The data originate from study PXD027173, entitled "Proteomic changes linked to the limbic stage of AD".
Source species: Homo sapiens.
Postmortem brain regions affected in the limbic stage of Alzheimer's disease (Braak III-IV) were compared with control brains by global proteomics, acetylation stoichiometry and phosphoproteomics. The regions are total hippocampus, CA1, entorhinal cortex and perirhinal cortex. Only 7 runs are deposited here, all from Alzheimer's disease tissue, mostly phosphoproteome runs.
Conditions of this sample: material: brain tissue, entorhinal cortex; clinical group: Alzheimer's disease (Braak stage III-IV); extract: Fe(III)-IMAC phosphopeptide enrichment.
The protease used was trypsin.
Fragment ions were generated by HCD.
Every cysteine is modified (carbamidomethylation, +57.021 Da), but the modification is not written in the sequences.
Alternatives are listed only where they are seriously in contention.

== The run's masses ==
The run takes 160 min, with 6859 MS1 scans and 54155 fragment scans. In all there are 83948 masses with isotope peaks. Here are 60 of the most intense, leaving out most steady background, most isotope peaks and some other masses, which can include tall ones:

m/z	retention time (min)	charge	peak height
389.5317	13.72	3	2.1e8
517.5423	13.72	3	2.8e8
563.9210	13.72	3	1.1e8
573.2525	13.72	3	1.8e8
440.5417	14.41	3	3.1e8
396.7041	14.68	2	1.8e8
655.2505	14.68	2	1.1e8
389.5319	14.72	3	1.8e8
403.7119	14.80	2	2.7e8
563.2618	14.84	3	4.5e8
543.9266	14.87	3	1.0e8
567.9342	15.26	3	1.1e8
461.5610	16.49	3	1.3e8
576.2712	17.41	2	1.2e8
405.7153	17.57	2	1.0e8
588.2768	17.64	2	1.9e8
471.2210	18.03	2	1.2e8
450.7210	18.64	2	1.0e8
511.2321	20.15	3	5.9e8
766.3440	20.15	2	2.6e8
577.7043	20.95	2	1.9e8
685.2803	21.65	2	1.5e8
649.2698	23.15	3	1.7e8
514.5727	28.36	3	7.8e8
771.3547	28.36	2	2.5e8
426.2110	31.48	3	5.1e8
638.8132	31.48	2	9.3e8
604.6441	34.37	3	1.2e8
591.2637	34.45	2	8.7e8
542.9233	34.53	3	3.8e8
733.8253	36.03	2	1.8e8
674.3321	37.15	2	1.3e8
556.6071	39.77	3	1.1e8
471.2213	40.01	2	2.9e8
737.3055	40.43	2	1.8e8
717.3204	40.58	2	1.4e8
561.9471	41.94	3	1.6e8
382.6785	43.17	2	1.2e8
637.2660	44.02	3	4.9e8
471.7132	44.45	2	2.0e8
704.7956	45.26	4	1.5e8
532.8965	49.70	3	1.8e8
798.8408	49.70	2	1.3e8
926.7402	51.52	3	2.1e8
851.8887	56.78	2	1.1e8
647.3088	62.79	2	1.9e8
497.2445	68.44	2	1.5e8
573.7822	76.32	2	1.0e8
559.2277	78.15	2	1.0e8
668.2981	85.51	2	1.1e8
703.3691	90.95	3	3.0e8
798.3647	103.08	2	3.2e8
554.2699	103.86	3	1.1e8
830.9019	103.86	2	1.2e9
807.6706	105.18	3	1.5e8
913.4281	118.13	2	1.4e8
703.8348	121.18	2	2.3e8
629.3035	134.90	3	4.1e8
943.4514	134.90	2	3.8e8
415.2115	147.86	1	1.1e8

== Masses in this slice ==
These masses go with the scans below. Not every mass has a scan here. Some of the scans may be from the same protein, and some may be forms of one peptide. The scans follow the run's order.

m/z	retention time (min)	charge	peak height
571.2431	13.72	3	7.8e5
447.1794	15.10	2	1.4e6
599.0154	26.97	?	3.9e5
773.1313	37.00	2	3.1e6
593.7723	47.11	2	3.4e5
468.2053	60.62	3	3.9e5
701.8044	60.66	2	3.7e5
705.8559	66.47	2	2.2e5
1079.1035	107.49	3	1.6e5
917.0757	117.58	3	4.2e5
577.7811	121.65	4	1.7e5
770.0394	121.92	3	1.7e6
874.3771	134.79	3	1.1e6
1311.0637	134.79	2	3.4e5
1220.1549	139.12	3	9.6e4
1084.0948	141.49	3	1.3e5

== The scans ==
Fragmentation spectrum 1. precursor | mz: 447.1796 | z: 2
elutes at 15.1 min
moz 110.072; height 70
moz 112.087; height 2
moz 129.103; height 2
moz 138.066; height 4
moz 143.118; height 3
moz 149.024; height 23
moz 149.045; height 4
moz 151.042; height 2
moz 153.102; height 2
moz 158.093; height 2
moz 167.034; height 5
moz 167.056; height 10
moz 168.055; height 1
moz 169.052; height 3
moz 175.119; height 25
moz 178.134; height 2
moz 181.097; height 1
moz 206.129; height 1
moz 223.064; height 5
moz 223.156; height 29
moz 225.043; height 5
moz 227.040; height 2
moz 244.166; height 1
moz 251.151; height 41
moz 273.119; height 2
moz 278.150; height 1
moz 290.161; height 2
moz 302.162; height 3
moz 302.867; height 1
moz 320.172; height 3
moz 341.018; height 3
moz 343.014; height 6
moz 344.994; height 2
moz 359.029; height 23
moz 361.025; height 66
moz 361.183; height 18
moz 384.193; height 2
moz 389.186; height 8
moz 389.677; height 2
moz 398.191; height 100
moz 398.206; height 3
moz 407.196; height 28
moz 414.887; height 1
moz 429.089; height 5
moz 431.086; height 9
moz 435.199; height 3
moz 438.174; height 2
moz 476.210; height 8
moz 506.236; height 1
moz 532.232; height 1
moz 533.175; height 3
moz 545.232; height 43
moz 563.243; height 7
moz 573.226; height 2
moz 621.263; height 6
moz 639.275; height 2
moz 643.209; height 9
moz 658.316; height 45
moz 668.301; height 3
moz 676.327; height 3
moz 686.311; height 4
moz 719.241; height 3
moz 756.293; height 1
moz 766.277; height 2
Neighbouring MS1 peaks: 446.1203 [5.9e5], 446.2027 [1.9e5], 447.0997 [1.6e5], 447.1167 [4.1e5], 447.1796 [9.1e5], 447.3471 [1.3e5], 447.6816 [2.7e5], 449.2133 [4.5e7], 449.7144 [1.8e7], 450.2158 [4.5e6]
Sequences that fit:
1. HLS(ph)DADR (confidence 0.99)
From: Rho guanine nucleotide exchange factor TIAM2 (TIAM2, Q8IVF5)
Fragment assignments:
moz 110.072; height 70; label imm H
moz 112.087; height 2; label imm R-NH3
moz 129.103; height 2; label n/a
moz 138.066; height 4; label n/a
moz 143.118; height 3; label n/a
moz 149.024; height 23; label n/a
moz 149.045; height 4; label n/a
moz 151.042; height 2; label n/a
moz 153.102; height 2; label n/a
moz 158.093; height 2; label y1-NH3
moz 167.034; height 5; label n/a
moz 167.056; height 10; label n/a
moz 168.055; height 1; label n/a
moz 169.052; height 3; label n/a
moz 175.119; height 25; label y1
moz 178.134; height 2; label n/a
moz 181.097; height 1; label n/a
moz 206.129; height 1; label n/a
moz 223.064; height 5; label n/a
moz 223.156; height 29; label a2
moz 225.043; height 5; label n/a
moz 227.040; height 2; label n/a
moz 244.166; height 1; label n/a
moz 251.151; height 41; label b2
moz 273.119; height 2; label y2-NH3
moz 278.150; height 1; label n/a
moz 290.161; height 2; label n/a
moz 302.162; height 3; label n/a
moz 302.867; height 1; label n/a
moz 320.172; height 3; label b3-H3PO4
moz 341.018; height 3; label n/a
moz 343.014; height 6; label n/a
moz 344.994; height 2; label n/a
moz 359.029; height 23; label n/a
moz 361.025; height 66; label n/a
moz 361.183; height 18; label y3
moz 384.193; height 2; label n/a
moz 389.186; height 8; label n/a
moz 389.677; height 2; label n/a
moz 398.191; height 100; label parent-H3PO4 2+
moz 398.206; height 3; label n/a
moz 407.196; height 28; label n/a
moz 414.887; height 1; label n/a
moz 429.089; height 5; label n/a
moz 431.086; height 9; label n/a
moz 435.199; height 3; label b4-H3PO4
moz 438.174; height 2; label parent-H2O 2+
moz 476.210; height 8; label y4
moz 506.236; height 1; label b5-H3PO4
moz 532.232; height 1; label n/a
moz 533.175; height 3; label b4
moz 545.232; height 43; label y5-H3PO4
moz 563.243; height 7; label n/a
moz 573.226; height 2; label n/a
moz 621.263; height 6; label b6-H3PO4
moz 639.275; height 2; label n/a
moz 643.209; height 9; label y5
moz 658.316; height 45; label y6-H3PO4
moz 668.301; height 3; label n/a
moz 676.327; height 3; label n/a
moz 686.311; height 4; label n/a
moz 719.241; height 3; label b6
moz 756.293; height 1; label y6
moz 766.277; height 2; label n/a

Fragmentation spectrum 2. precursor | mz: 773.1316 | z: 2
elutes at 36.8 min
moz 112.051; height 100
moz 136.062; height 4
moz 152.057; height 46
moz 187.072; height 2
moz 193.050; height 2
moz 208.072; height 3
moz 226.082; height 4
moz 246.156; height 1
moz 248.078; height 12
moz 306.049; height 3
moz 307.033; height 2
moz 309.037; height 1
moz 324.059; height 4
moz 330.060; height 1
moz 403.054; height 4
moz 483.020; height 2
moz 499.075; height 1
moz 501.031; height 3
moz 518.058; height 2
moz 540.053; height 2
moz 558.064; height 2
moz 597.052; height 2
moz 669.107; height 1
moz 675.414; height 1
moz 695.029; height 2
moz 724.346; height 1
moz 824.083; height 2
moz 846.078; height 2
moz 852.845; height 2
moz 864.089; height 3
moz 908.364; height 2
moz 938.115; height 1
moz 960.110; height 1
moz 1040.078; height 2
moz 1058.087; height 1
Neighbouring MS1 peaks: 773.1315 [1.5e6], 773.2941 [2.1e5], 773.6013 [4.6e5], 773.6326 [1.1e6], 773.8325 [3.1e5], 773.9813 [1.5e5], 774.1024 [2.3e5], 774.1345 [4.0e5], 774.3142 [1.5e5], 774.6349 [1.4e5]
Sequences that fit: unknown

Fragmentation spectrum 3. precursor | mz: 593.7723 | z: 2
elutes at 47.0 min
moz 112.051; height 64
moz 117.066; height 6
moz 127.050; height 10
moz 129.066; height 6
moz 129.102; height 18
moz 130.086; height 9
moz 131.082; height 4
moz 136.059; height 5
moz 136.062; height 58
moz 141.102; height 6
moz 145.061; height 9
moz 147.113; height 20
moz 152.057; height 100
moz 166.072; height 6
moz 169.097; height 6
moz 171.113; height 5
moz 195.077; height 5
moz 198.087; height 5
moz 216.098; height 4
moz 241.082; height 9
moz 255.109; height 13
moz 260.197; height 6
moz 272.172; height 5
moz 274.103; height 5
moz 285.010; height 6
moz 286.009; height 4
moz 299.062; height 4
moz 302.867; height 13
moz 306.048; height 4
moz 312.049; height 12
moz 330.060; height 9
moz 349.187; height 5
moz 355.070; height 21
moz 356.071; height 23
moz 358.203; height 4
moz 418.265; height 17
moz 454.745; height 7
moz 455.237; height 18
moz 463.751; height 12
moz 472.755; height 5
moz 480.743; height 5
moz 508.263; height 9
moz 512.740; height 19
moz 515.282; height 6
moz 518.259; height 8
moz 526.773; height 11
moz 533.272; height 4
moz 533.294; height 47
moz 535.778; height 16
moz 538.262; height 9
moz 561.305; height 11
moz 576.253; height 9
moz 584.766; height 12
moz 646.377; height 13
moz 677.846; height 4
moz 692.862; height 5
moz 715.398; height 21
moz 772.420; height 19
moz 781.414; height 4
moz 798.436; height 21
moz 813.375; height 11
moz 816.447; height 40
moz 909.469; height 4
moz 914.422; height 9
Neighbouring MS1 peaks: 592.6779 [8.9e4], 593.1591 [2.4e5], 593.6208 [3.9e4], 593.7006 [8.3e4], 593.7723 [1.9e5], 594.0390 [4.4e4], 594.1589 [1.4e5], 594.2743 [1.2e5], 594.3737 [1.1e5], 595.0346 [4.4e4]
Sequences that fit:
1. GSQTS(ph)LDGTIK (confidence 0.99)
From: Neurofascin (NFASC, O94856)
Fragment assignments:
moz 112.051; height 64; label n/a
moz 117.066; height 6; label a2
moz 127.050; height 10; label b2-H2O
moz 129.066; height 6; label n/a
moz 129.102; height 18; label y1-H2O
moz 130.086; height 9; label y1-NH3
moz 131.082; height 4; label n/a
moz 136.059; height 5; label n/a
moz 136.062; height 58; label n/a
moz 141.102; height 6; label n/a
moz 145.061; height 9; label b2
moz 147.113; height 20; label y1
moz 152.057; height 100; label n/a
moz 166.072; height 6; label n/a
moz 169.097; height 6; label n/a
moz 171.113; height 5; label n/a
moz 195.077; height 5; label n/a
moz 198.087; height 5; label n/a
moz 216.098; height 4; label n/a
moz 241.082; height 9; label n/a
moz 255.109; height 13; label b3-H2O
moz 260.197; height 6; label y2
moz 272.172; height 5; label n/a
moz 274.103; height 5; label internal DGT
moz 285.010; height 6; label n/a
moz 286.009; height 4; label n/a
moz 299.062; height 4; label n/a
moz 302.867; height 13; label n/a
moz 306.048; height 4; label n/a
moz 312.049; height 12; label n/a
moz 330.060; height 9; label n/a
moz 349.187; height 5; label n/a
moz 355.070; height 21; label n/a
moz 356.071; height 23; label n/a
moz 358.203; height 4; label y7-H3PO4 2+
moz 418.265; height 17; label y4
moz 454.745; height 7; label n/a
moz 455.237; height 18; label n/a
moz 463.751; height 12; label n/a
moz 472.755; height 5; label y9-H3PO4 2+
moz 480.743; height 5; label n/a
moz 508.263; height 9; label n/a
moz 512.740; height 19; label y9-H2O 2+
moz 515.282; height 6; label y5-H2O
moz 518.259; height 8; label n/a
moz 526.773; height 11; label n/a
moz 533.272; height 4; label n/a
moz 533.294; height 47; label y5
moz 535.778; height 16; label n/a
moz 538.262; height 9; label n/a
moz 561.305; height 11; label n/a
moz 576.253; height 9; label n/a
moz 584.766; height 12; label parent-H2O 2+
moz 646.377; height 13; label y6
moz 677.846; height 4; label n/a
moz 692.862; height 5; label n/a
moz 715.398; height 21; label y7-H3PO4
moz 772.420; height 19; label n/a
moz 781.414; height 4; label n/a
moz 798.436; height 21; label n/a
moz 813.375; height 11; label y7
moz 816.447; height 40; label y8-H3PO4
moz 909.469; height 4; label n/a
moz 914.422; height 9; label y8

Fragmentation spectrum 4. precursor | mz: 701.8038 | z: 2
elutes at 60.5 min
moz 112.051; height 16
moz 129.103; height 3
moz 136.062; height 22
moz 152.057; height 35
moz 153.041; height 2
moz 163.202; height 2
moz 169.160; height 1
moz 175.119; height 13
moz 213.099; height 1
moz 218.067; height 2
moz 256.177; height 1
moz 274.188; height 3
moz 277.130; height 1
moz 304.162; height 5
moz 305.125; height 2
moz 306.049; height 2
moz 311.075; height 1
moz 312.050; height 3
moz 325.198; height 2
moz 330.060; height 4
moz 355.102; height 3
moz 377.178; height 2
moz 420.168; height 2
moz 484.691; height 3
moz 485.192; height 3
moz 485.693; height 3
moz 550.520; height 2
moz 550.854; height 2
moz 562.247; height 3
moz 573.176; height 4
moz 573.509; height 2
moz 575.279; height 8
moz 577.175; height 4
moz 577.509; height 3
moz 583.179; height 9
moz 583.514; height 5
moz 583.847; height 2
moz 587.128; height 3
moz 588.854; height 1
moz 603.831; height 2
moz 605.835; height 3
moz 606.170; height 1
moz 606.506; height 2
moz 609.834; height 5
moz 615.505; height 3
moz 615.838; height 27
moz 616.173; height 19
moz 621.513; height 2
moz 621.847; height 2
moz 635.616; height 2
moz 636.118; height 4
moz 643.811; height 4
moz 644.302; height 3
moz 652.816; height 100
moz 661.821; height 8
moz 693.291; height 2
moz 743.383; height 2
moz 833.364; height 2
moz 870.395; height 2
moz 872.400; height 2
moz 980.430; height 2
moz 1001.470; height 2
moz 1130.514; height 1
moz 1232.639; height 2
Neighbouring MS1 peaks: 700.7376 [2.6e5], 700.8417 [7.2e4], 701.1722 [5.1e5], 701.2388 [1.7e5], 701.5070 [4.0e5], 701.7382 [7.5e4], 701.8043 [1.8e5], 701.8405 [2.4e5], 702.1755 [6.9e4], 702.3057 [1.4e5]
Sequences that fit:
1. RVS(ph)FGVDEEER (confidence 0.99)
From: MICOS complex subunit MIC25 (CHCHD6, Q9BRQ6)
Fragment assignments:
moz 112.051; height 16; label n/a
moz 129.103; height 3; label n/a
moz 136.062; height 22; label n/a
moz 152.057; height 35; label n/a
moz 153.041; height 2; label n/a
moz 163.202; height 2; label n/a
moz 169.160; height 1; label n/a
moz 175.119; height 13; label y1
moz 213.099; height 1; label n/a
moz 218.067; height 2; label n/a
moz 256.177; height 1; label b2
moz 274.188; height 3; label n/a
moz 277.130; height 1; label n/a
moz 304.162; height 5; label y2
moz 305.125; height 2; label n/a
moz 306.049; height 2; label n/a
moz 311.075; height 1; label n/a
moz 312.050; height 3; label n/a
moz 325.198; height 2; label b3-H3PO4
moz 330.060; height 4; label n/a
moz 355.102; height 3; label n/a
moz 377.178; height 2; label n/a
moz 420.168; height 2; label n/a
moz 484.691; height 3; label n/a
moz 485.192; height 3; label n/a
moz 485.693; height 3; label n/a
moz 550.520; height 2; label n/a
moz 550.854; height 2; label n/a
moz 562.247; height 3; label y4
moz 573.176; height 4; label n/a
moz 573.509; height 2; label n/a
moz 575.279; height 8; label n/a
moz 577.175; height 4; label n/a
moz 577.509; height 3; label n/a
moz 583.179; height 9; label n/a
moz 583.514; height 5; label n/a
moz 583.847; height 2; label n/a
moz 587.128; height 3; label n/a
moz 588.854; height 1; label n/a
moz 603.831; height 2; label n/a
moz 605.835; height 3; label n/a
moz 606.170; height 1; label n/a
moz 606.506; height 2; label n/a
moz 609.834; height 5; label n/a
moz 615.505; height 3; label n/a
moz 615.838; height 27; label n/a
moz 616.173; height 19; label n/a
moz 621.513; height 2; label n/a
moz 621.847; height 2; label n/a
moz 635.616; height 2; label n/a
moz 636.118; height 4; label n/a
moz 643.811; height 4; label n/a
moz 644.302; height 3; label n/a
moz 652.816; height 100; label parent-H3PO4 2+
moz 661.821; height 8; label n/a
moz 693.291; height 2; label parent-NH3 2+
moz 743.383; height 2; label b7-H3PO4
moz 833.364; height 2; label y7
moz 870.395; height 2; label n/a
moz 872.400; height 2; label n/a
moz 980.430; height 2; label y8
moz 1001.470; height 2; label b9-H3PO4
moz 1130.514; height 1; label b10-H3PO4
moz 1232.639; height 2; label n/a

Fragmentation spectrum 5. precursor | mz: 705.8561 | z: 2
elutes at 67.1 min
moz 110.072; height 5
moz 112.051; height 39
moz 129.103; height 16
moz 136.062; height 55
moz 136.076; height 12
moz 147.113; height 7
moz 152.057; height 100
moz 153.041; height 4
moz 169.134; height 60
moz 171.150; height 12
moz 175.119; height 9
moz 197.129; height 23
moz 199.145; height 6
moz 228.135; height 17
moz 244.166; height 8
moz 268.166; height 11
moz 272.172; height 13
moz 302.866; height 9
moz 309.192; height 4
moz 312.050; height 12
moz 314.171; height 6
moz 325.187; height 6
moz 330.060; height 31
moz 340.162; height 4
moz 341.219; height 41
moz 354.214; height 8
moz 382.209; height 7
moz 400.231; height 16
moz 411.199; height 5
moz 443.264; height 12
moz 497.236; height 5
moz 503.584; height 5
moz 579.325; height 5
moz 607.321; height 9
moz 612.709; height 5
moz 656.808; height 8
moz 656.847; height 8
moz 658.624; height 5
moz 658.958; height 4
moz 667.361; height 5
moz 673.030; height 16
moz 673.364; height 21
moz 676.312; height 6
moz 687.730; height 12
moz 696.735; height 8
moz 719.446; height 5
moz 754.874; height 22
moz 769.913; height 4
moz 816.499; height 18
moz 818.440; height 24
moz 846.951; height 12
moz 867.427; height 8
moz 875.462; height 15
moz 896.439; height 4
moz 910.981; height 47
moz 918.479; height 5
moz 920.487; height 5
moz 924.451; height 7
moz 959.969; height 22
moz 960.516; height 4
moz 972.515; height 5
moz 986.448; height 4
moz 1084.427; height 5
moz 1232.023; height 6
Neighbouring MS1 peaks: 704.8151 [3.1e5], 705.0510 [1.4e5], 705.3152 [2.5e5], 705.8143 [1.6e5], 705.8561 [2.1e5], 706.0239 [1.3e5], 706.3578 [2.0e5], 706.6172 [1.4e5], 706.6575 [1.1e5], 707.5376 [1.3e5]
Sequences that fit:
1. VVDNS(ph)PPPALPPK (confidence 0.90)
From: Rap guanine nucleotide exchange factor 1 (RAPGEF1, Q13905)
Fragment assignments:
moz 110.072; height 5; label n/a
moz 112.051; height 39; label n/a
moz 129.103; height 16; label y1-H2O
moz 136.062; height 55; label n/a
moz 136.076; height 12; label n/a
moz 147.113; height 7; label y1
moz 152.057; height 100; label n/a
moz 153.041; height 4; label n/a
moz 169.134; height 60; label n/a
moz 171.150; height 12; label a2
moz 175.119; height 9; label n/a
moz 197.129; height 23; label n/a
moz 199.145; height 6; label b2
moz 228.135; height 17; label n/a
moz 244.166; height 8; label y2
moz 268.166; height 11; label n/a
moz 272.172; height 13; label n/a
moz 302.866; height 9; label n/a
moz 309.192; height 4; label n/a
moz 312.050; height 12; label n/a
moz 314.171; height 6; label b3
moz 325.187; height 6; label n/a
moz 330.060; height 31; label n/a
moz 340.162; height 4; label n/a
moz 341.219; height 41; label y3
moz 354.214; height 8; label n/a
moz 382.209; height 7; label n/a
moz 400.231; height 16; label n/a
moz 411.199; height 5; label n/a
moz 443.264; height 12; label y9-H3PO4 2+
moz 497.236; height 5; label b5-H3PO4
moz 503.584; height 5; label n/a
moz 579.325; height 5; label n/a
moz 607.321; height 9; label n/a
moz 612.709; height 5; label n/a
moz 656.808; height 8; label n/a
moz 656.847; height 8; label n/a
moz 658.624; height 5; label n/a
moz 658.958; height 4; label n/a
moz 667.361; height 5; label n/a
moz 673.030; height 16; label n/a
moz 673.364; height 21; label n/a
moz 676.312; height 6; label n/a
moz 687.730; height 12; label n/a
moz 696.735; height 8; label n/a
moz 719.446; height 5; label y7
moz 754.874; height 22; label n/a
moz 769.913; height 4; label n/a
moz 816.499; height 18; label y8
moz 818.440; height 24; label n/a
moz 846.951; height 12; label n/a
moz 867.427; height 8; label n/a
moz 875.462; height 15; label n/a
moz 896.439; height 4; label n/a
moz 910.981; height 47; label n/a
moz 918.479; height 5; label n/a
moz 920.487; height 5; label n/a
moz 924.451; height 7; label n/a
moz 959.969; height 22; label n/a
moz 960.516; height 4; label n/a
moz 972.515; height 5; label b10-H3PO4
moz 986.448; height 4; label n/a
moz 1084.427; height 5; label n/a
moz 1232.023; height 6; label n/a

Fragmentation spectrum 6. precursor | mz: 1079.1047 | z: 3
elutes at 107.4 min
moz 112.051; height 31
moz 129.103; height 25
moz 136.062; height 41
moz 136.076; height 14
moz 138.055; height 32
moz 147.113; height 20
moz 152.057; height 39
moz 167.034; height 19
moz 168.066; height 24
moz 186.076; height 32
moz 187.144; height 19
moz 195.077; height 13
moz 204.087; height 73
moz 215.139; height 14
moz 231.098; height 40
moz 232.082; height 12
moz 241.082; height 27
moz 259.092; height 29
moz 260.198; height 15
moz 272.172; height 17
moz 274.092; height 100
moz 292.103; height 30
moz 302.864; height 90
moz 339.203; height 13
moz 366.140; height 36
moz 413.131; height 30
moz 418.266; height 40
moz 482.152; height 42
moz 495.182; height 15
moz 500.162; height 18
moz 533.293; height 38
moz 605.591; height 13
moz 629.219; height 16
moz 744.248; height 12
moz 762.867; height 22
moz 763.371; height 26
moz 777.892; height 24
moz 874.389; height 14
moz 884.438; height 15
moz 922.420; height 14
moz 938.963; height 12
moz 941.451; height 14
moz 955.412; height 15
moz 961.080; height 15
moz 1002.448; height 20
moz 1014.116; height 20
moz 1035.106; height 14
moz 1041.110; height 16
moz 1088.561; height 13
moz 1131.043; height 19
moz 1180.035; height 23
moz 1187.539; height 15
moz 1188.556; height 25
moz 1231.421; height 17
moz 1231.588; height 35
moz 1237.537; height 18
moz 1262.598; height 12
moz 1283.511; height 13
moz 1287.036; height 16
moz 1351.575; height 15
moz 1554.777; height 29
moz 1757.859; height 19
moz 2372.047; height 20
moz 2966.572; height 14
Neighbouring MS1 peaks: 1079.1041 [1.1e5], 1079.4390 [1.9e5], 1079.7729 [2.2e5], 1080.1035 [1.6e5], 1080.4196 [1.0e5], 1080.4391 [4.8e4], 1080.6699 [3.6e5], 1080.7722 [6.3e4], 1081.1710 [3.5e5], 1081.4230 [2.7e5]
Sequences that fit:
1. EEDGSFDYS(ph)DEDNKPLQGS(ph)QTSLDGTIK (confidence 0.15)
2. EEDGS(ph)FDYSDEDNKPLQGS(ph)QTSLDGTIK (confidence 0.15)
3. EEDGSFDY(ph)SDEDNKPLQGS(ph)QTSLDGTIK (confidence 0.10)
4. EEDGSFDY(ph)SDEDNKPLQGSQT(ph)SLDGTIK (confidence 0.10)
5. another sequence or form (confidence 0.50)
The site of the modification is ambiguous.
From: Neurofascin (NFASC, O94856), if the peptide is right
Fragment assignments for the leading candidate:
moz 112.051; height 31; label n/a
moz 129.103; height 25; label y1-H2O
moz 136.062; height 41; label n/a
moz 136.076; height 14; label imm Y
moz 138.055; height 32; label n/a
moz 147.113; height 20; label y1
moz 152.057; height 39; label n/a
moz 167.034; height 19; label n/a
moz 168.066; height 24; label n/a
moz 186.076; height 32; label n/a
moz 187.144; height 19; label n/a
moz 195.077; height 13; label n/a
moz 204.087; height 73; label n/a
moz 215.139; height 14; label n/a
moz 231.098; height 40; label a2
moz 232.082; height 12; label n/a
moz 241.082; height 27; label b2-H2O
moz 259.092; height 29; label b2
moz 260.198; height 15; label y2
moz 272.172; height 17; label n/a
moz 274.092; height 100; label n/a
moz 292.103; height 30; label n/a
moz 302.864; height 90; label n/a
moz 339.203; height 13; label internal PLQ
moz 366.140; height 36; label n/a
moz 413.131; height 30; label b4-H2O
moz 418.266; height 40; label y4
moz 482.152; height 42; label n/a
moz 495.182; height 15; label n/a
moz 500.162; height 18; label b5-H2O
moz 533.293; height 38; label y5
moz 605.591; height 13; label n/a
moz 629.219; height 16; label n/a
moz 744.248; height 12; label n/a
moz 762.867; height 22; label y14 2+
moz 763.371; height 26; label y14 2+ iso1
moz 777.892; height 24; label n/a
moz 874.389; height 14; label n/a
moz 884.438; height 15; label n/a
moz 922.420; height 14; label n/a
moz 938.963; height 12; label n/a
moz 941.451; height 14; label y17 2+
moz 955.412; height 15; label n/a
moz 961.080; height 15; label n/a
moz 1002.448; height 20; label n/a
moz 1014.116; height 20; label n/a
moz 1035.106; height 14; label n/a
moz 1041.110; height 16; label n/a
moz 1088.561; height 13; label y11-H3PO4
moz 1131.043; height 19; label n/a
moz 1180.035; height 23; label n/a
moz 1187.539; height 15; label n/a
moz 1188.556; height 25; label n/a
moz 1231.421; height 17; label n/a
moz 1231.588; height 35; label n/a
moz 1237.537; height 18; label n/a
moz 1262.598; height 12; label n/a
moz 1283.511; height 13; label n/a
moz 1287.036; height 16; label n/a
moz 1351.575; height 15; label n/a
moz 1554.777; height 29; label n/a
moz 1757.859; height 19; label n/a
moz 2372.047; height 20; label n/a
moz 2966.572; height 14; label n/a

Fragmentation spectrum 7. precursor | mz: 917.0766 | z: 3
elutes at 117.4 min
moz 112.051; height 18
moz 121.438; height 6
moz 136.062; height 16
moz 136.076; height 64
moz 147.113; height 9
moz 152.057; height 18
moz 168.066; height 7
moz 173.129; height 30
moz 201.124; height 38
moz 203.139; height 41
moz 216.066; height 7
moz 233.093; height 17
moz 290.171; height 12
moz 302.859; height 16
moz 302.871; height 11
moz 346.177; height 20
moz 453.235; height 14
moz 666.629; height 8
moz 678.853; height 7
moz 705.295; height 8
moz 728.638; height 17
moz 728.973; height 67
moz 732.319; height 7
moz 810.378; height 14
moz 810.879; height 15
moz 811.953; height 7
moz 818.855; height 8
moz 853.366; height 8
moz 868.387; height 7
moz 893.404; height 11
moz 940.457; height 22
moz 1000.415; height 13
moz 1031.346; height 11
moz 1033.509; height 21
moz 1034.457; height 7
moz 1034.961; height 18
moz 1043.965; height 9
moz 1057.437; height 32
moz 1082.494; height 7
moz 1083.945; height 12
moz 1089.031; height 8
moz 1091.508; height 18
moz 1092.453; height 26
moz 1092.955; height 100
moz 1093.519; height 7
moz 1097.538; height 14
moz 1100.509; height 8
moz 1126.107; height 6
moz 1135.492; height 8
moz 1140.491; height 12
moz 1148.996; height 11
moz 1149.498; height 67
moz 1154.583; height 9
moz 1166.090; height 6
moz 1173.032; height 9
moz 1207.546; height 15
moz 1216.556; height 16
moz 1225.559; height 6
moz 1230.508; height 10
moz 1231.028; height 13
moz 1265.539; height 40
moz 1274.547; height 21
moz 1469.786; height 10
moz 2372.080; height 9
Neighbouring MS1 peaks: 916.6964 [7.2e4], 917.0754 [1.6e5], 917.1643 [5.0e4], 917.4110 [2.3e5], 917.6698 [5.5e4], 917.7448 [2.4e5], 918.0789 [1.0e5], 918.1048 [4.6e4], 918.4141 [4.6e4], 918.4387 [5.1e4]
Sequences that fit:
1. KDKEETEGNESSEATS(ph)PVNAIYSLA (confidence 0.50)
2. KDKEETEGNESSEAT(ph)SPVNAIYSLA (confidence 0.05)
3. another sequence or form (confidence 0.45)
The site of the modification is ambiguous.
From: Neurofascin (NFASC, O94856), if the peptide is right
Fragment assignments for the leading candidate:
moz 112.051; height 18; label n/a
moz 121.438; height 6; label n/a
moz 136.062; height 16; label n/a
moz 136.076; height 64; label imm Y
moz 147.113; height 9; label n/a
moz 152.057; height 18; label n/a
moz 168.066; height 7; label n/a
moz 173.129; height 30; label n/a
moz 201.124; height 38; label n/a
moz 203.139; height 41; label y2
moz 216.066; height 7; label n/a
moz 233.093; height 17; label n/a
moz 290.171; height 12; label y3
moz 302.859; height 16; label n/a
moz 302.871; height 11; label n/a
moz 346.177; height 20; label n/a
moz 453.235; height 14; label y4
moz 666.629; height 8; label n/a
moz 678.853; height 7; label n/a
moz 705.295; height 8; label n/a
moz 728.638; height 17; label n/a
moz 728.973; height 67; label n/a
moz 732.319; height 7; label n/a
moz 810.378; height 14; label n/a
moz 810.879; height 15; label n/a
moz 811.953; height 7; label n/a
moz 818.855; height 8; label n/a
moz 853.366; height 8; label n/a
moz 868.387; height 7; label n/a
moz 893.404; height 11; label n/a
moz 940.457; height 22; label n/a
moz 1000.415; height 13; label n/a
moz 1031.346; height 11; label n/a
moz 1033.509; height 21; label n/a
moz 1034.457; height 7; label n/a
moz 1034.961; height 18; label n/a
moz 1043.965; height 9; label n/a
moz 1057.437; height 32; label n/a
moz 1082.494; height 7; label n/a
moz 1083.945; height 12; label b20-NH3 2+
moz 1089.031; height 8; label n/a
moz 1091.508; height 18; label n/a
moz 1092.453; height 26; label b20 2+
moz 1092.955; height 100; label n/a
moz 1093.519; height 7; label n/a
moz 1097.538; height 14; label n/a
moz 1100.509; height 8; label n/a
moz 1126.107; height 6; label n/a
moz 1135.492; height 8; label n/a
moz 1140.491; height 12; label b21-NH3 2+
moz 1148.996; height 11; label b21 2+
moz 1149.498; height 67; label n/a
moz 1154.583; height 9; label n/a
moz 1166.090; height 6; label n/a
moz 1173.032; height 9; label n/a
moz 1207.546; height 15; label n/a
moz 1216.556; height 16; label n/a
moz 1225.559; height 6; label n/a
moz 1230.508; height 10; label n/a
moz 1231.028; height 13; label n/a
moz 1265.539; height 40; label b23-NH3 2+
moz 1274.547; height 21; label n/a
moz 1469.786; height 10; label n/a
moz 2372.080; height 9; label n/a

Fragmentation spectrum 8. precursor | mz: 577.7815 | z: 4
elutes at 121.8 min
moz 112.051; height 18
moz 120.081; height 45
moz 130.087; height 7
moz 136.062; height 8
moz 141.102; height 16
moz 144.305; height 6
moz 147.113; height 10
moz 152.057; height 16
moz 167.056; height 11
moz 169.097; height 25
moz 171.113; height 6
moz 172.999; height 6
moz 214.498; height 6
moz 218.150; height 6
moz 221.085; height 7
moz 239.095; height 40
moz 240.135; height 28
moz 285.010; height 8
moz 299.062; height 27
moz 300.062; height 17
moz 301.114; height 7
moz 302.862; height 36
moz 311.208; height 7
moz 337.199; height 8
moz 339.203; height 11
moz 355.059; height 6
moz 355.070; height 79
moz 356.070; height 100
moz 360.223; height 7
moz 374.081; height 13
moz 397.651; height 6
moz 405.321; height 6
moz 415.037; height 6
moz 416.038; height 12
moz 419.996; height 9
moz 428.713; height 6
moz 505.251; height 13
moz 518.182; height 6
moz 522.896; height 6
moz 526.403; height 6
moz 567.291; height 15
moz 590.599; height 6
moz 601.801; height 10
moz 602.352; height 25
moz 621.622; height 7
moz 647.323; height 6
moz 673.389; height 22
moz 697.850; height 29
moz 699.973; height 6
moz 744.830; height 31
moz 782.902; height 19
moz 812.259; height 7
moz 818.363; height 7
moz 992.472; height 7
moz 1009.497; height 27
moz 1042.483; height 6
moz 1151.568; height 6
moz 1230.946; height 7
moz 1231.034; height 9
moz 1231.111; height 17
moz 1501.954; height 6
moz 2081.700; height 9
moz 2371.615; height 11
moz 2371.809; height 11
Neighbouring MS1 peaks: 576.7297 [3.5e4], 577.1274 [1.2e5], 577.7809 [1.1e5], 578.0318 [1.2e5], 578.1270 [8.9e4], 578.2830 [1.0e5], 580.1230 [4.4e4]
Sequences that fit:
1. STSPGKY(ph)PHPGLADFADNLIK (confidence 0.35)
2. STS(ph)PGKYPHPGLADFADNLIK (confidence 0.15)
3. S(ph)TSPGKYPHPGLADFADNLIK (confidence 0.05)
4. another sequence or form (confidence 0.45)
The site of the modification is ambiguous.
From: Rho guanine nucleotide exchange factor TIAM2 (TIAM2, Q8IVF5), if the peptide is right
Fragment assignments for the leading candidate:
moz 112.051; height 18; label n/a
moz 120.081; height 45; label imm F
moz 130.087; height 7; label y1-NH3
moz 136.062; height 8; label n/a
moz 141.102; height 16; label n/a
moz 144.305; height 6; label n/a
moz 147.113; height 10; label y1
moz 152.057; height 16; label n/a
moz 167.056; height 11; label n/a
moz 169.097; height 25; label n/a
moz 171.113; height 6; label n/a
moz 172.999; height 6; label n/a
moz 214.498; height 6; label n/a
moz 218.150; height 6; label n/a
moz 221.085; height 7; label n/a
moz 239.095; height 40; label n/a
moz 240.135; height 28; label n/a
moz 285.010; height 8; label n/a
moz 299.062; height 27; label n/a
moz 300.062; height 17; label n/a
moz 301.114; height 7; label n/a
moz 302.862; height 36; label n/a
moz 311.208; height 7; label n/a
moz 337.199; height 8; label y6 2+
moz 339.203; height 11; label n/a
moz 355.059; height 6; label n/a
moz 355.070; height 79; label n/a
moz 356.070; height 100; label n/a
moz 360.223; height 7; label n/a
moz 374.081; height 13; label n/a
moz 397.651; height 6; label n/a
moz 405.321; height 6; label n/a
moz 415.037; height 6; label n/a
moz 416.038; height 12; label n/a
moz 419.996; height 9; label n/a
moz 428.713; height 6; label n/a
moz 505.251; height 13; label n/a
moz 518.182; height 6; label n/a
moz 522.896; height 6; label n/a
moz 526.403; height 6; label n/a
moz 567.291; height 15; label n/a
moz 590.599; height 6; label n/a
moz 601.801; height 10; label n/a
moz 602.352; height 25; label y5
moz 621.622; height 7; label n/a
moz 647.323; height 6; label n/a
moz 673.389; height 22; label y6
moz 697.850; height 29; label n/a
moz 699.973; height 6; label n/a
moz 744.830; height 31; label b14 2+
moz 782.902; height 19; label n/a
moz 812.259; height 7; label n/a
moz 818.363; height 7; label b15 2+
moz 992.472; height 7; label n/a
moz 1009.497; height 27; label n/a
moz 1042.483; height 6; label n/a
moz 1151.568; height 6; label n/a
moz 1230.946; height 7; label n/a
moz 1231.034; height 9; label n/a
moz 1231.111; height 17; label n/a
moz 1501.954; height 6; label n/a
moz 2081.700; height 9; label n/a
moz 2371.615; height 11; label n/a
moz 2371.809; height 11; label n/a

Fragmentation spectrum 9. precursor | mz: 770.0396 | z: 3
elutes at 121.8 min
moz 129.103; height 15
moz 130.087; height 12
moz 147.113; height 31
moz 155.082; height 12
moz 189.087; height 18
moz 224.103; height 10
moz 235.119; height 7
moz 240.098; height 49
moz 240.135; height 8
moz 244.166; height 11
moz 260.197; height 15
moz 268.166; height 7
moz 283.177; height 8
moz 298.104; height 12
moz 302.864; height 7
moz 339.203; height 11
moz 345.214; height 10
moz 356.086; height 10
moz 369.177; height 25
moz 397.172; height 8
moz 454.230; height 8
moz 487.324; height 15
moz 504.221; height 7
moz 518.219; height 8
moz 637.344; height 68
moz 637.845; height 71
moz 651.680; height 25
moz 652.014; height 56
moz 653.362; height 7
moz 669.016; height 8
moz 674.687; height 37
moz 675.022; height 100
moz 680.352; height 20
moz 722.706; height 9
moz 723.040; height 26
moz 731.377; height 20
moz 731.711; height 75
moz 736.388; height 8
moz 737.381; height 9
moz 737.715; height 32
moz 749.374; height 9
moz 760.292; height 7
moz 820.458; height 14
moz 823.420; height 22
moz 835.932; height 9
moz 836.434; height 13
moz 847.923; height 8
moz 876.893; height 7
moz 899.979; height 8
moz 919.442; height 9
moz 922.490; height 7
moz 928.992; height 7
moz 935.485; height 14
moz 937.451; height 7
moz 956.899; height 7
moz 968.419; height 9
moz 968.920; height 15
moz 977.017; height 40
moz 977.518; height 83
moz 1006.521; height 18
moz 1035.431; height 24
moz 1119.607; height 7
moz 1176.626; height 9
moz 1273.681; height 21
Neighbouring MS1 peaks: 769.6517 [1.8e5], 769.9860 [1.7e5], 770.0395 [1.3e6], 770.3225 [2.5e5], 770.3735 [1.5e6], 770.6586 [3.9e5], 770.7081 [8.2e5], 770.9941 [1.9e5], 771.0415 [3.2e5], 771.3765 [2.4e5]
Sequences that fit:
1. STS(ph)PGKYPHPGLADFADNLIK (confidence 0.95)
From: Rho guanine nucleotide exchange factor TIAM2 (TIAM2, Q8IVF5)
Fragment assignments:
moz 129.103; height 15; label y1-H2O
moz 130.087; height 12; label y1-NH3
moz 147.113; height 31; label y1
moz 155.082; height 12; label n/a
moz 189.087; height 18; label b2
moz 224.103; height 10; label n/a
moz 235.119; height 7; label n/a
moz 240.098; height 49; label n/a
moz 240.135; height 8; label n/a
moz 244.166; height 11; label y4 2+
moz 260.197; height 15; label y2
moz 268.166; height 7; label internal PGL
moz 283.177; height 8; label internal PGK
moz 298.104; height 12; label n/a
moz 302.864; height 7; label n/a
moz 339.203; height 11; label internal PGLA
moz 345.214; height 10; label n/a
moz 356.086; height 10; label b3
moz 369.177; height 25; label n/a
moz 397.172; height 8; label n/a
moz 454.230; height 8; label internal PGLAD
moz 487.324; height 15; label y4
moz 504.221; height 7; label n/a
moz 518.219; height 8; label b9 2+
moz 637.344; height 68; label y12 2+
moz 637.845; height 71; label y12 2+ iso1
moz 651.680; height 25; label y18 3+
moz 652.014; height 56; label y18 3+ iso1
moz 653.362; height 7; label n/a
moz 669.016; height 8; label n/a
moz 674.687; height 37; label n/a
moz 675.022; height 100; label n/a
moz 680.352; height 20; label internal PGKYPH
moz 722.706; height 9; label n/a
moz 723.040; height 26; label n/a
moz 731.377; height 20; label n/a
moz 731.711; height 75; label n/a
moz 736.388; height 8; label n/a
moz 737.381; height 9; label parent-H3PO4 3+
moz 737.715; height 32; label n/a
moz 749.374; height 9; label n/a
moz 760.292; height 7; label n/a
moz 820.458; height 14; label y7
moz 823.420; height 22; label n/a
moz 835.932; height 9; label y15 2+
moz 836.434; height 13; label y15 2+ iso1
moz 847.923; height 8; label n/a
moz 876.893; height 7; label n/a
moz 899.979; height 8; label y16 2+
moz 919.442; height 9; label n/a
moz 922.490; height 7; label n/a
moz 928.992; height 7; label n/a
moz 935.485; height 14; label y8
moz 937.451; height 7; label b9-H3PO4
moz 956.899; height 7; label n/a
moz 968.419; height 9; label b18 2+
moz 968.920; height 15; label b18 2+ iso1
moz 977.017; height 40; label y18 2+
moz 977.518; height 83; label y18 2+ iso1
moz 1006.521; height 18; label y9
moz 1035.431; height 24; label b9
moz 1119.607; height 7; label y10
moz 1176.626; height 9; label y11
moz 1273.681; height 21; label y12

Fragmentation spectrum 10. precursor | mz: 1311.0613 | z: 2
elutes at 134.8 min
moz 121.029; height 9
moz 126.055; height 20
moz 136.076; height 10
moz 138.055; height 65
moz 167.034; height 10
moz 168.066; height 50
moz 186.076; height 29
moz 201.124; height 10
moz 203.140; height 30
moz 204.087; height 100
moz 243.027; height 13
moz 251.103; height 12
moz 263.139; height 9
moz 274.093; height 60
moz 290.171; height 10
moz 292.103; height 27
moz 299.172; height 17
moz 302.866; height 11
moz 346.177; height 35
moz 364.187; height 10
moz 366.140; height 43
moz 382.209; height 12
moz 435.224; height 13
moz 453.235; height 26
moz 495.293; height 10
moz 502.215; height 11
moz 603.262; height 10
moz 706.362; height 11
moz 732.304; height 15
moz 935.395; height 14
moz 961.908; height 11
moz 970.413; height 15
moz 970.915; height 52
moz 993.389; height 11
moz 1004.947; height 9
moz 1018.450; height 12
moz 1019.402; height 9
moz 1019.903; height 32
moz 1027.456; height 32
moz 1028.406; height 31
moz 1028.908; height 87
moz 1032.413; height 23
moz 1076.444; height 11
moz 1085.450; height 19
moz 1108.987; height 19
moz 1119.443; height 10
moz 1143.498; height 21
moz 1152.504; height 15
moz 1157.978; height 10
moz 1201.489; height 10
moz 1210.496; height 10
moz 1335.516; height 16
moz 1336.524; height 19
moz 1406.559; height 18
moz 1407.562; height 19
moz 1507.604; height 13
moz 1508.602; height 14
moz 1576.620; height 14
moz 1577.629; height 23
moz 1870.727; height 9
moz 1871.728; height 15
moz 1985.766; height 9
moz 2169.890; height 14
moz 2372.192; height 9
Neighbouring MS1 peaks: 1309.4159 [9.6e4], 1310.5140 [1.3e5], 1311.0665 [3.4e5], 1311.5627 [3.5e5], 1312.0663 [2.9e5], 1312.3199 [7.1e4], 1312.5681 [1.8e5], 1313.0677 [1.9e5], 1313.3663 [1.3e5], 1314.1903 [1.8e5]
Sequences that fit:
1. DKEETEGNESSEATS(ph)PVNAIYSLA (confidence 0.98)
From: Neurofascin (NFASC, O94856)
Fragment assignments:
moz 121.029; height 9; label n/a
moz 126.055; height 20; label n/a
moz 136.076; height 10; label imm Y
moz 138.055; height 65; label n/a
moz 167.034; height 10; label n/a
moz 168.066; height 50; label n/a
moz 186.076; height 29; label n/a
moz 201.124; height 10; label n/a
moz 203.140; height 30; label y2
moz 204.087; height 100; label n/a
moz 243.027; height 13; label n/a
moz 251.103; height 12; label n/a
moz 263.139; height 9; label n/a
moz 274.093; height 60; label n/a
moz 290.171; height 10; label y3
moz 292.103; height 27; label n/a
moz 299.172; height 17; label internal NAI
moz 302.866; height 11; label n/a
moz 346.177; height 35; label internal IYS-H2O
moz 364.187; height 10; label internal IYS
moz 366.140; height 43; label n/a
moz 382.209; height 12; label internal PVNA
moz 435.224; height 13; label y4-H2O
moz 453.235; height 26; label y4
moz 495.293; height 10; label internal PVNAI
moz 502.215; height 11; label b4
moz 603.262; height 10; label b5
moz 706.362; height 11; label n/a
moz 732.304; height 15; label b6
moz 935.395; height 14; label n/a
moz 961.908; height 11; label n/a
moz 970.413; height 15; label n/a
moz 970.915; height 52; label n/a
moz 993.389; height 11; label n/a
moz 1004.947; height 9; label n/a
moz 1018.450; height 12; label n/a
moz 1019.402; height 9; label b19-H2O 2+
moz 1019.903; height 32; label n/a
moz 1027.456; height 32; label n/a
moz 1028.406; height 31; label b19 2+
moz 1028.908; height 87; label n/a
moz 1032.413; height 23; label b9
moz 1076.444; height 11; label b20-NH3 2+
moz 1085.450; height 19; label n/a
moz 1108.987; height 19; label n/a
moz 1119.443; height 10; label b10
moz 1143.498; height 21; label n/a
moz 1152.504; height 15; label n/a
moz 1157.978; height 10; label n/a
moz 1201.489; height 10; label b22-NH3 2+
moz 1210.496; height 10; label n/a
moz 1335.516; height 16; label b12
moz 1336.524; height 19; label b12 iso1
moz 1406.559; height 18; label b13
moz 1407.562; height 19; label b13 iso1
moz 1507.604; height 13; label b14
moz 1508.602; height 14; label b14 iso1
moz 1576.620; height 14; label b15-H3PO4
moz 1577.629; height 23; label b15-H3PO4 iso1
moz 1870.727; height 9; label b17
moz 1871.728; height 15; label b17 iso1
moz 1985.766; height 9; label n/a
moz 2169.890; height 14; label n/a
moz 2372.192; height 9; label n/a

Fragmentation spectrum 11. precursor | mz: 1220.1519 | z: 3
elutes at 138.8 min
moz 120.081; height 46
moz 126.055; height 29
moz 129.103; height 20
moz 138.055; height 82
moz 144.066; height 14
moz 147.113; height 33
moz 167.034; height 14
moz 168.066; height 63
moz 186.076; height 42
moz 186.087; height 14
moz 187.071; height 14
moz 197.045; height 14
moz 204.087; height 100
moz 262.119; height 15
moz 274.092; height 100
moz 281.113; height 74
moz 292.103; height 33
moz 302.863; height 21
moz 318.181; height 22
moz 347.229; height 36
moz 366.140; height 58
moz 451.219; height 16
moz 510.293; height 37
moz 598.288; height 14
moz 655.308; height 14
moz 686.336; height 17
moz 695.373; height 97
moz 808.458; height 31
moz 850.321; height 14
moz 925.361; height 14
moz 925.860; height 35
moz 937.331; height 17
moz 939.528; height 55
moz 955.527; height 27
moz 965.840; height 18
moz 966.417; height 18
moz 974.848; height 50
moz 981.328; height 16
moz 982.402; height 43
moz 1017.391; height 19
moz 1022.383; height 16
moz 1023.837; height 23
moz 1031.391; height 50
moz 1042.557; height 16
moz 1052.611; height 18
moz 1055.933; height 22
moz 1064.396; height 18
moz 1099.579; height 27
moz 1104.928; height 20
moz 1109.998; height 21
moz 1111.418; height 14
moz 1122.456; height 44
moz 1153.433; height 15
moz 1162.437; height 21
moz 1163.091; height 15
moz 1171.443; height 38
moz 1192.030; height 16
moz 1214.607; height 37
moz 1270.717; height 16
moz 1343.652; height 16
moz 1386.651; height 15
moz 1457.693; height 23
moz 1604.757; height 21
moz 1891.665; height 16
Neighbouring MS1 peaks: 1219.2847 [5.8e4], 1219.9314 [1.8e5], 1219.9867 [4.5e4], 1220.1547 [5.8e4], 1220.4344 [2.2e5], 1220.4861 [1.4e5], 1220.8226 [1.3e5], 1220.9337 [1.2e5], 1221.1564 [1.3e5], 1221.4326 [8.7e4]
Sequences that fit:
1. QQES(ph)DDS(ph)LVDYGEGGEGQFNEDGSFIGQYTVK (confidence 0.75)
2. QQESDDS(ph)LVDY(ph)GEGGEGQFNEDGSFIGQYTVK (confidence 0.05)
3. QQES(ph)DDSLVDY(ph)GEGGEGQFNEDGSFIGQYTVK (confidence 0.05)
The site of the modification is ambiguous.
From: Neurofascin (NFASC, O94856)
Fragment assignments for the leading candidate:
moz 120.081; height 46; label imm F
moz 126.055; height 29; label n/a
moz 129.103; height 20; label y1-H2O
moz 138.055; height 82; label n/a
moz 144.066; height 14; label n/a
moz 147.113; height 33; label y1
moz 167.034; height 14; label n/a
moz 168.066; height 63; label n/a
moz 186.076; height 42; label n/a
moz 186.087; height 14; label n/a
moz 187.071; height 14; label n/a
moz 197.045; height 14; label n/a
moz 204.087; height 100; label n/a
moz 262.119; height 15; label n/a
moz 274.092; height 100; label n/a
moz 281.113; height 74; label n/a
moz 292.103; height 33; label n/a
moz 302.863; height 21; label n/a
moz 318.181; height 22; label internal FIG
moz 347.229; height 36; label y3
moz 366.140; height 58; label n/a
moz 451.219; height 16; label n/a
moz 510.293; height 37; label y4
moz 598.288; height 14; label n/a
moz 655.308; height 14; label n/a
moz 686.336; height 17; label n/a
moz 695.373; height 97; label y6
moz 808.458; height 31; label y7
moz 850.321; height 14; label n/a
moz 925.361; height 14; label n/a
moz 925.860; height 35; label n/a
moz 937.331; height 17; label n/a
moz 939.528; height 55; label n/a
moz 955.527; height 27; label y8
moz 965.840; height 18; label n/a
moz 966.417; height 18; label n/a
moz 974.848; height 50; label n/a
moz 981.328; height 16; label n/a
moz 982.402; height 43; label n/a
moz 1017.391; height 19; label n/a
moz 1022.383; height 16; label n/a
moz 1023.837; height 23; label n/a
moz 1031.391; height 50; label n/a
moz 1042.557; height 16; label y9
moz 1052.611; height 18; label n/a
moz 1055.933; height 22; label n/a
moz 1064.396; height 18; label b9-H3PO4
moz 1099.579; height 27; label y10
moz 1104.928; height 20; label n/a
moz 1109.998; height 21; label y21 2+
moz 1111.418; height 14; label n/a
moz 1122.456; height 44; label n/a
moz 1153.433; height 15; label n/a
moz 1162.437; height 21; label n/a
moz 1163.091; height 15; label n/a
moz 1171.443; height 38; label n/a
moz 1192.030; height 16; label n/a
moz 1214.607; height 37; label y11
moz 1270.717; height 16; label n/a
moz 1343.652; height 16; label y12
moz 1386.651; height 15; label n/a
moz 1457.693; height 23; label y13
moz 1604.757; height 21; label y14
moz 1891.665; height 16; label n/a

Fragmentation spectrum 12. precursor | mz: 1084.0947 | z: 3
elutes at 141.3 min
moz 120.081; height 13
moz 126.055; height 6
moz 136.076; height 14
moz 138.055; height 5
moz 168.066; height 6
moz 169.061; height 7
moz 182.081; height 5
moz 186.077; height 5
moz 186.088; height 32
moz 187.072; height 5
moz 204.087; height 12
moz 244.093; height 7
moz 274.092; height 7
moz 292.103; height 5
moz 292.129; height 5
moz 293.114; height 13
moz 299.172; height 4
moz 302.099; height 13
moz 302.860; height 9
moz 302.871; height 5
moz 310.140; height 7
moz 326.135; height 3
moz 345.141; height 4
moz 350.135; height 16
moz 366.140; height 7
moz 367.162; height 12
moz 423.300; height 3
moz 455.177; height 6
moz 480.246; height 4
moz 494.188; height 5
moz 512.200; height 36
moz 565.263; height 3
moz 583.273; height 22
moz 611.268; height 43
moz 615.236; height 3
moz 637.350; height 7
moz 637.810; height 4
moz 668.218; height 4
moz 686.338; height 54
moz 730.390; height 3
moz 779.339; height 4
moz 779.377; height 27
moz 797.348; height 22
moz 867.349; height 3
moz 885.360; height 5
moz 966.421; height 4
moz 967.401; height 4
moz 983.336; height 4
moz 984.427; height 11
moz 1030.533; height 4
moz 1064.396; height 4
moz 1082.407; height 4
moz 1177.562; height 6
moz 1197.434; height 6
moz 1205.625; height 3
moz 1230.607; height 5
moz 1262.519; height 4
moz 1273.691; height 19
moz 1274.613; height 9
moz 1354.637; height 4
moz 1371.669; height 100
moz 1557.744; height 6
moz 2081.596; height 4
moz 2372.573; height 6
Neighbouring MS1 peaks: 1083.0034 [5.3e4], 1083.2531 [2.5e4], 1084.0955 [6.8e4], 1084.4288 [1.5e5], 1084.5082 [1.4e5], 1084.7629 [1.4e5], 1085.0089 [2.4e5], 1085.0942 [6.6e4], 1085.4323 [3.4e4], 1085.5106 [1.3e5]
Sequences that fit:
1. QQESDDS(ph)LVDYGEGGEGQFNEDGSFIGQY (confidence 0.55)
2. QQES(ph)DDSLVDYGEGGEGQFNEDGSFIGQY (confidence 0.35)
The site of the modification is ambiguous.
From: Neurofascin (NFASC, O94856)
Fragment assignments for the leading candidate:
moz 120.081; height 13; label imm F
moz 126.055; height 6; label n/a
moz 136.076; height 14; label imm Y
moz 138.055; height 5; label n/a
moz 168.066; height 6; label n/a
moz 169.061; height 7; label n/a
moz 182.081; height 5; label y1
moz 186.077; height 5; label n/a
moz 186.088; height 32; label n/a
moz 187.072; height 5; label n/a
moz 204.087; height 12; label n/a
moz 244.093; height 7; label n/a
moz 274.092; height 7; label n/a
moz 292.103; height 5; label n/a
moz 292.129; height 5; label y2-H2O
moz 293.114; height 13; label y2-NH3
moz 299.172; height 4; label n/a
moz 302.099; height 13; label n/a
moz 302.860; height 9; label n/a
moz 302.871; height 5; label n/a
moz 310.140; height 7; label y2
moz 326.135; height 3; label n/a
moz 345.141; height 4; label n/a
moz 350.135; height 16; label y3-NH3
moz 366.140; height 7; label n/a
moz 367.162; height 12; label y3
moz 423.300; height 3; label n/a
moz 455.177; height 6; label n/a
moz 480.246; height 4; label y4
moz 494.188; height 5; label n/a
moz 512.200; height 36; label n/a
moz 565.263; height 3; label n/a
moz 583.273; height 22; label n/a
moz 611.268; height 43; label n/a
moz 615.236; height 3; label n/a
moz 637.350; height 7; label n/a
moz 637.810; height 4; label n/a
moz 668.218; height 4; label n/a
moz 686.338; height 54; label n/a
moz 730.390; height 3; label n/a
moz 779.339; height 4; label n/a
moz 779.377; height 27; label n/a
moz 797.348; height 22; label n/a
moz 867.349; height 3; label n/a
moz 885.360; height 5; label b8-H3PO4
moz 966.421; height 4; label n/a
moz 967.401; height 4; label n/a
moz 983.336; height 4; label b8
moz 984.427; height 11; label b9-H3PO4
moz 1030.533; height 4; label n/a
moz 1064.396; height 4; label b9-H2O
moz 1082.407; height 4; label b9
moz 1177.562; height 6; label n/a
moz 1197.434; height 6; label b10
moz 1205.625; height 3; label n/a
moz 1230.607; height 5; label n/a
moz 1262.519; height 4; label b11-H3PO4
moz 1273.691; height 19; label n/a
moz 1274.613; height 9; label n/a
moz 1354.637; height 4; label n/a
moz 1371.669; height 100; label n/a
moz 1557.744; height 6; label n/a
moz 2081.596; height 4; label n/a
moz 2372.573; height 6; label n/a

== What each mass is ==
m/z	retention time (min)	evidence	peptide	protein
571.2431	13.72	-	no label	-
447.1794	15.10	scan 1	HLS(ph)DADR	TIAM2
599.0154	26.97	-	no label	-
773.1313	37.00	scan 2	no label	-
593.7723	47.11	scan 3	GSQTS(ph)LDGTIK	NFASC
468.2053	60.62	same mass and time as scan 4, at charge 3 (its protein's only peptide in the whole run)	RVS(ph)FGVDEEER	CHCHD6 (rests on one peptide)
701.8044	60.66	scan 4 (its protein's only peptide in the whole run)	RVS(ph)FGVDEEER	CHCHD6 (rests on one peptide)
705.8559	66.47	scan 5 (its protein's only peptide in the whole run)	VVDNS(ph)PPPALPPK	RAPGEF1 (rests on one peptide)
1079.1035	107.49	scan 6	EEDGSFDYS(ph)DEDNKPLQGS(ph)QTSLDGTIK (only a guess)	NFASC, if the peptide is right
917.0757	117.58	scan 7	KDKEETEGNESSEATS(ph)PVNAIYSLA (uncertain)	NFASC, if the peptide is right
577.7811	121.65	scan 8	STSPGKY(ph)PHPGLADFADNLIK (only a guess)	TIAM2, if the peptide is right
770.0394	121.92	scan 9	STS(ph)PGKYPHPGLADFADNLIK	TIAM2
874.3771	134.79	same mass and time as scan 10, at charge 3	DKEETEGNESSEATS(ph)PVNAIYSLA	NFASC
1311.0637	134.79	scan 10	DKEETEGNESSEATS(ph)PVNAIYSLA	NFASC
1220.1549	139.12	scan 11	QQES(ph)DDS(ph)LVDYGEGGEGQFNEDGSFIGQYTVK (site uncertain)	NFASC
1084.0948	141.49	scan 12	QQESDDS(ph)LVDYGEGGEGQFNEDGSFIGQY (site uncertain)	NFASC

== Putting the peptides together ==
- Scans 1 and 9: 2 peptides of Rho guanine nucleotide exchange factor TIAM2 (TIAM2, Q8IVF5). These scans cover residues 1093-1099 and 1543-1563 of its 1701 residues. Scan 8 may belong here too.
- Scans 3, 10, 11 and 12: 4 peptides of Neurofascin (NFASC, O94856). These scans cover residues 1280-1322 and 1324-1347 of its 1347 residues. Scans 6 and 7 may belong here too.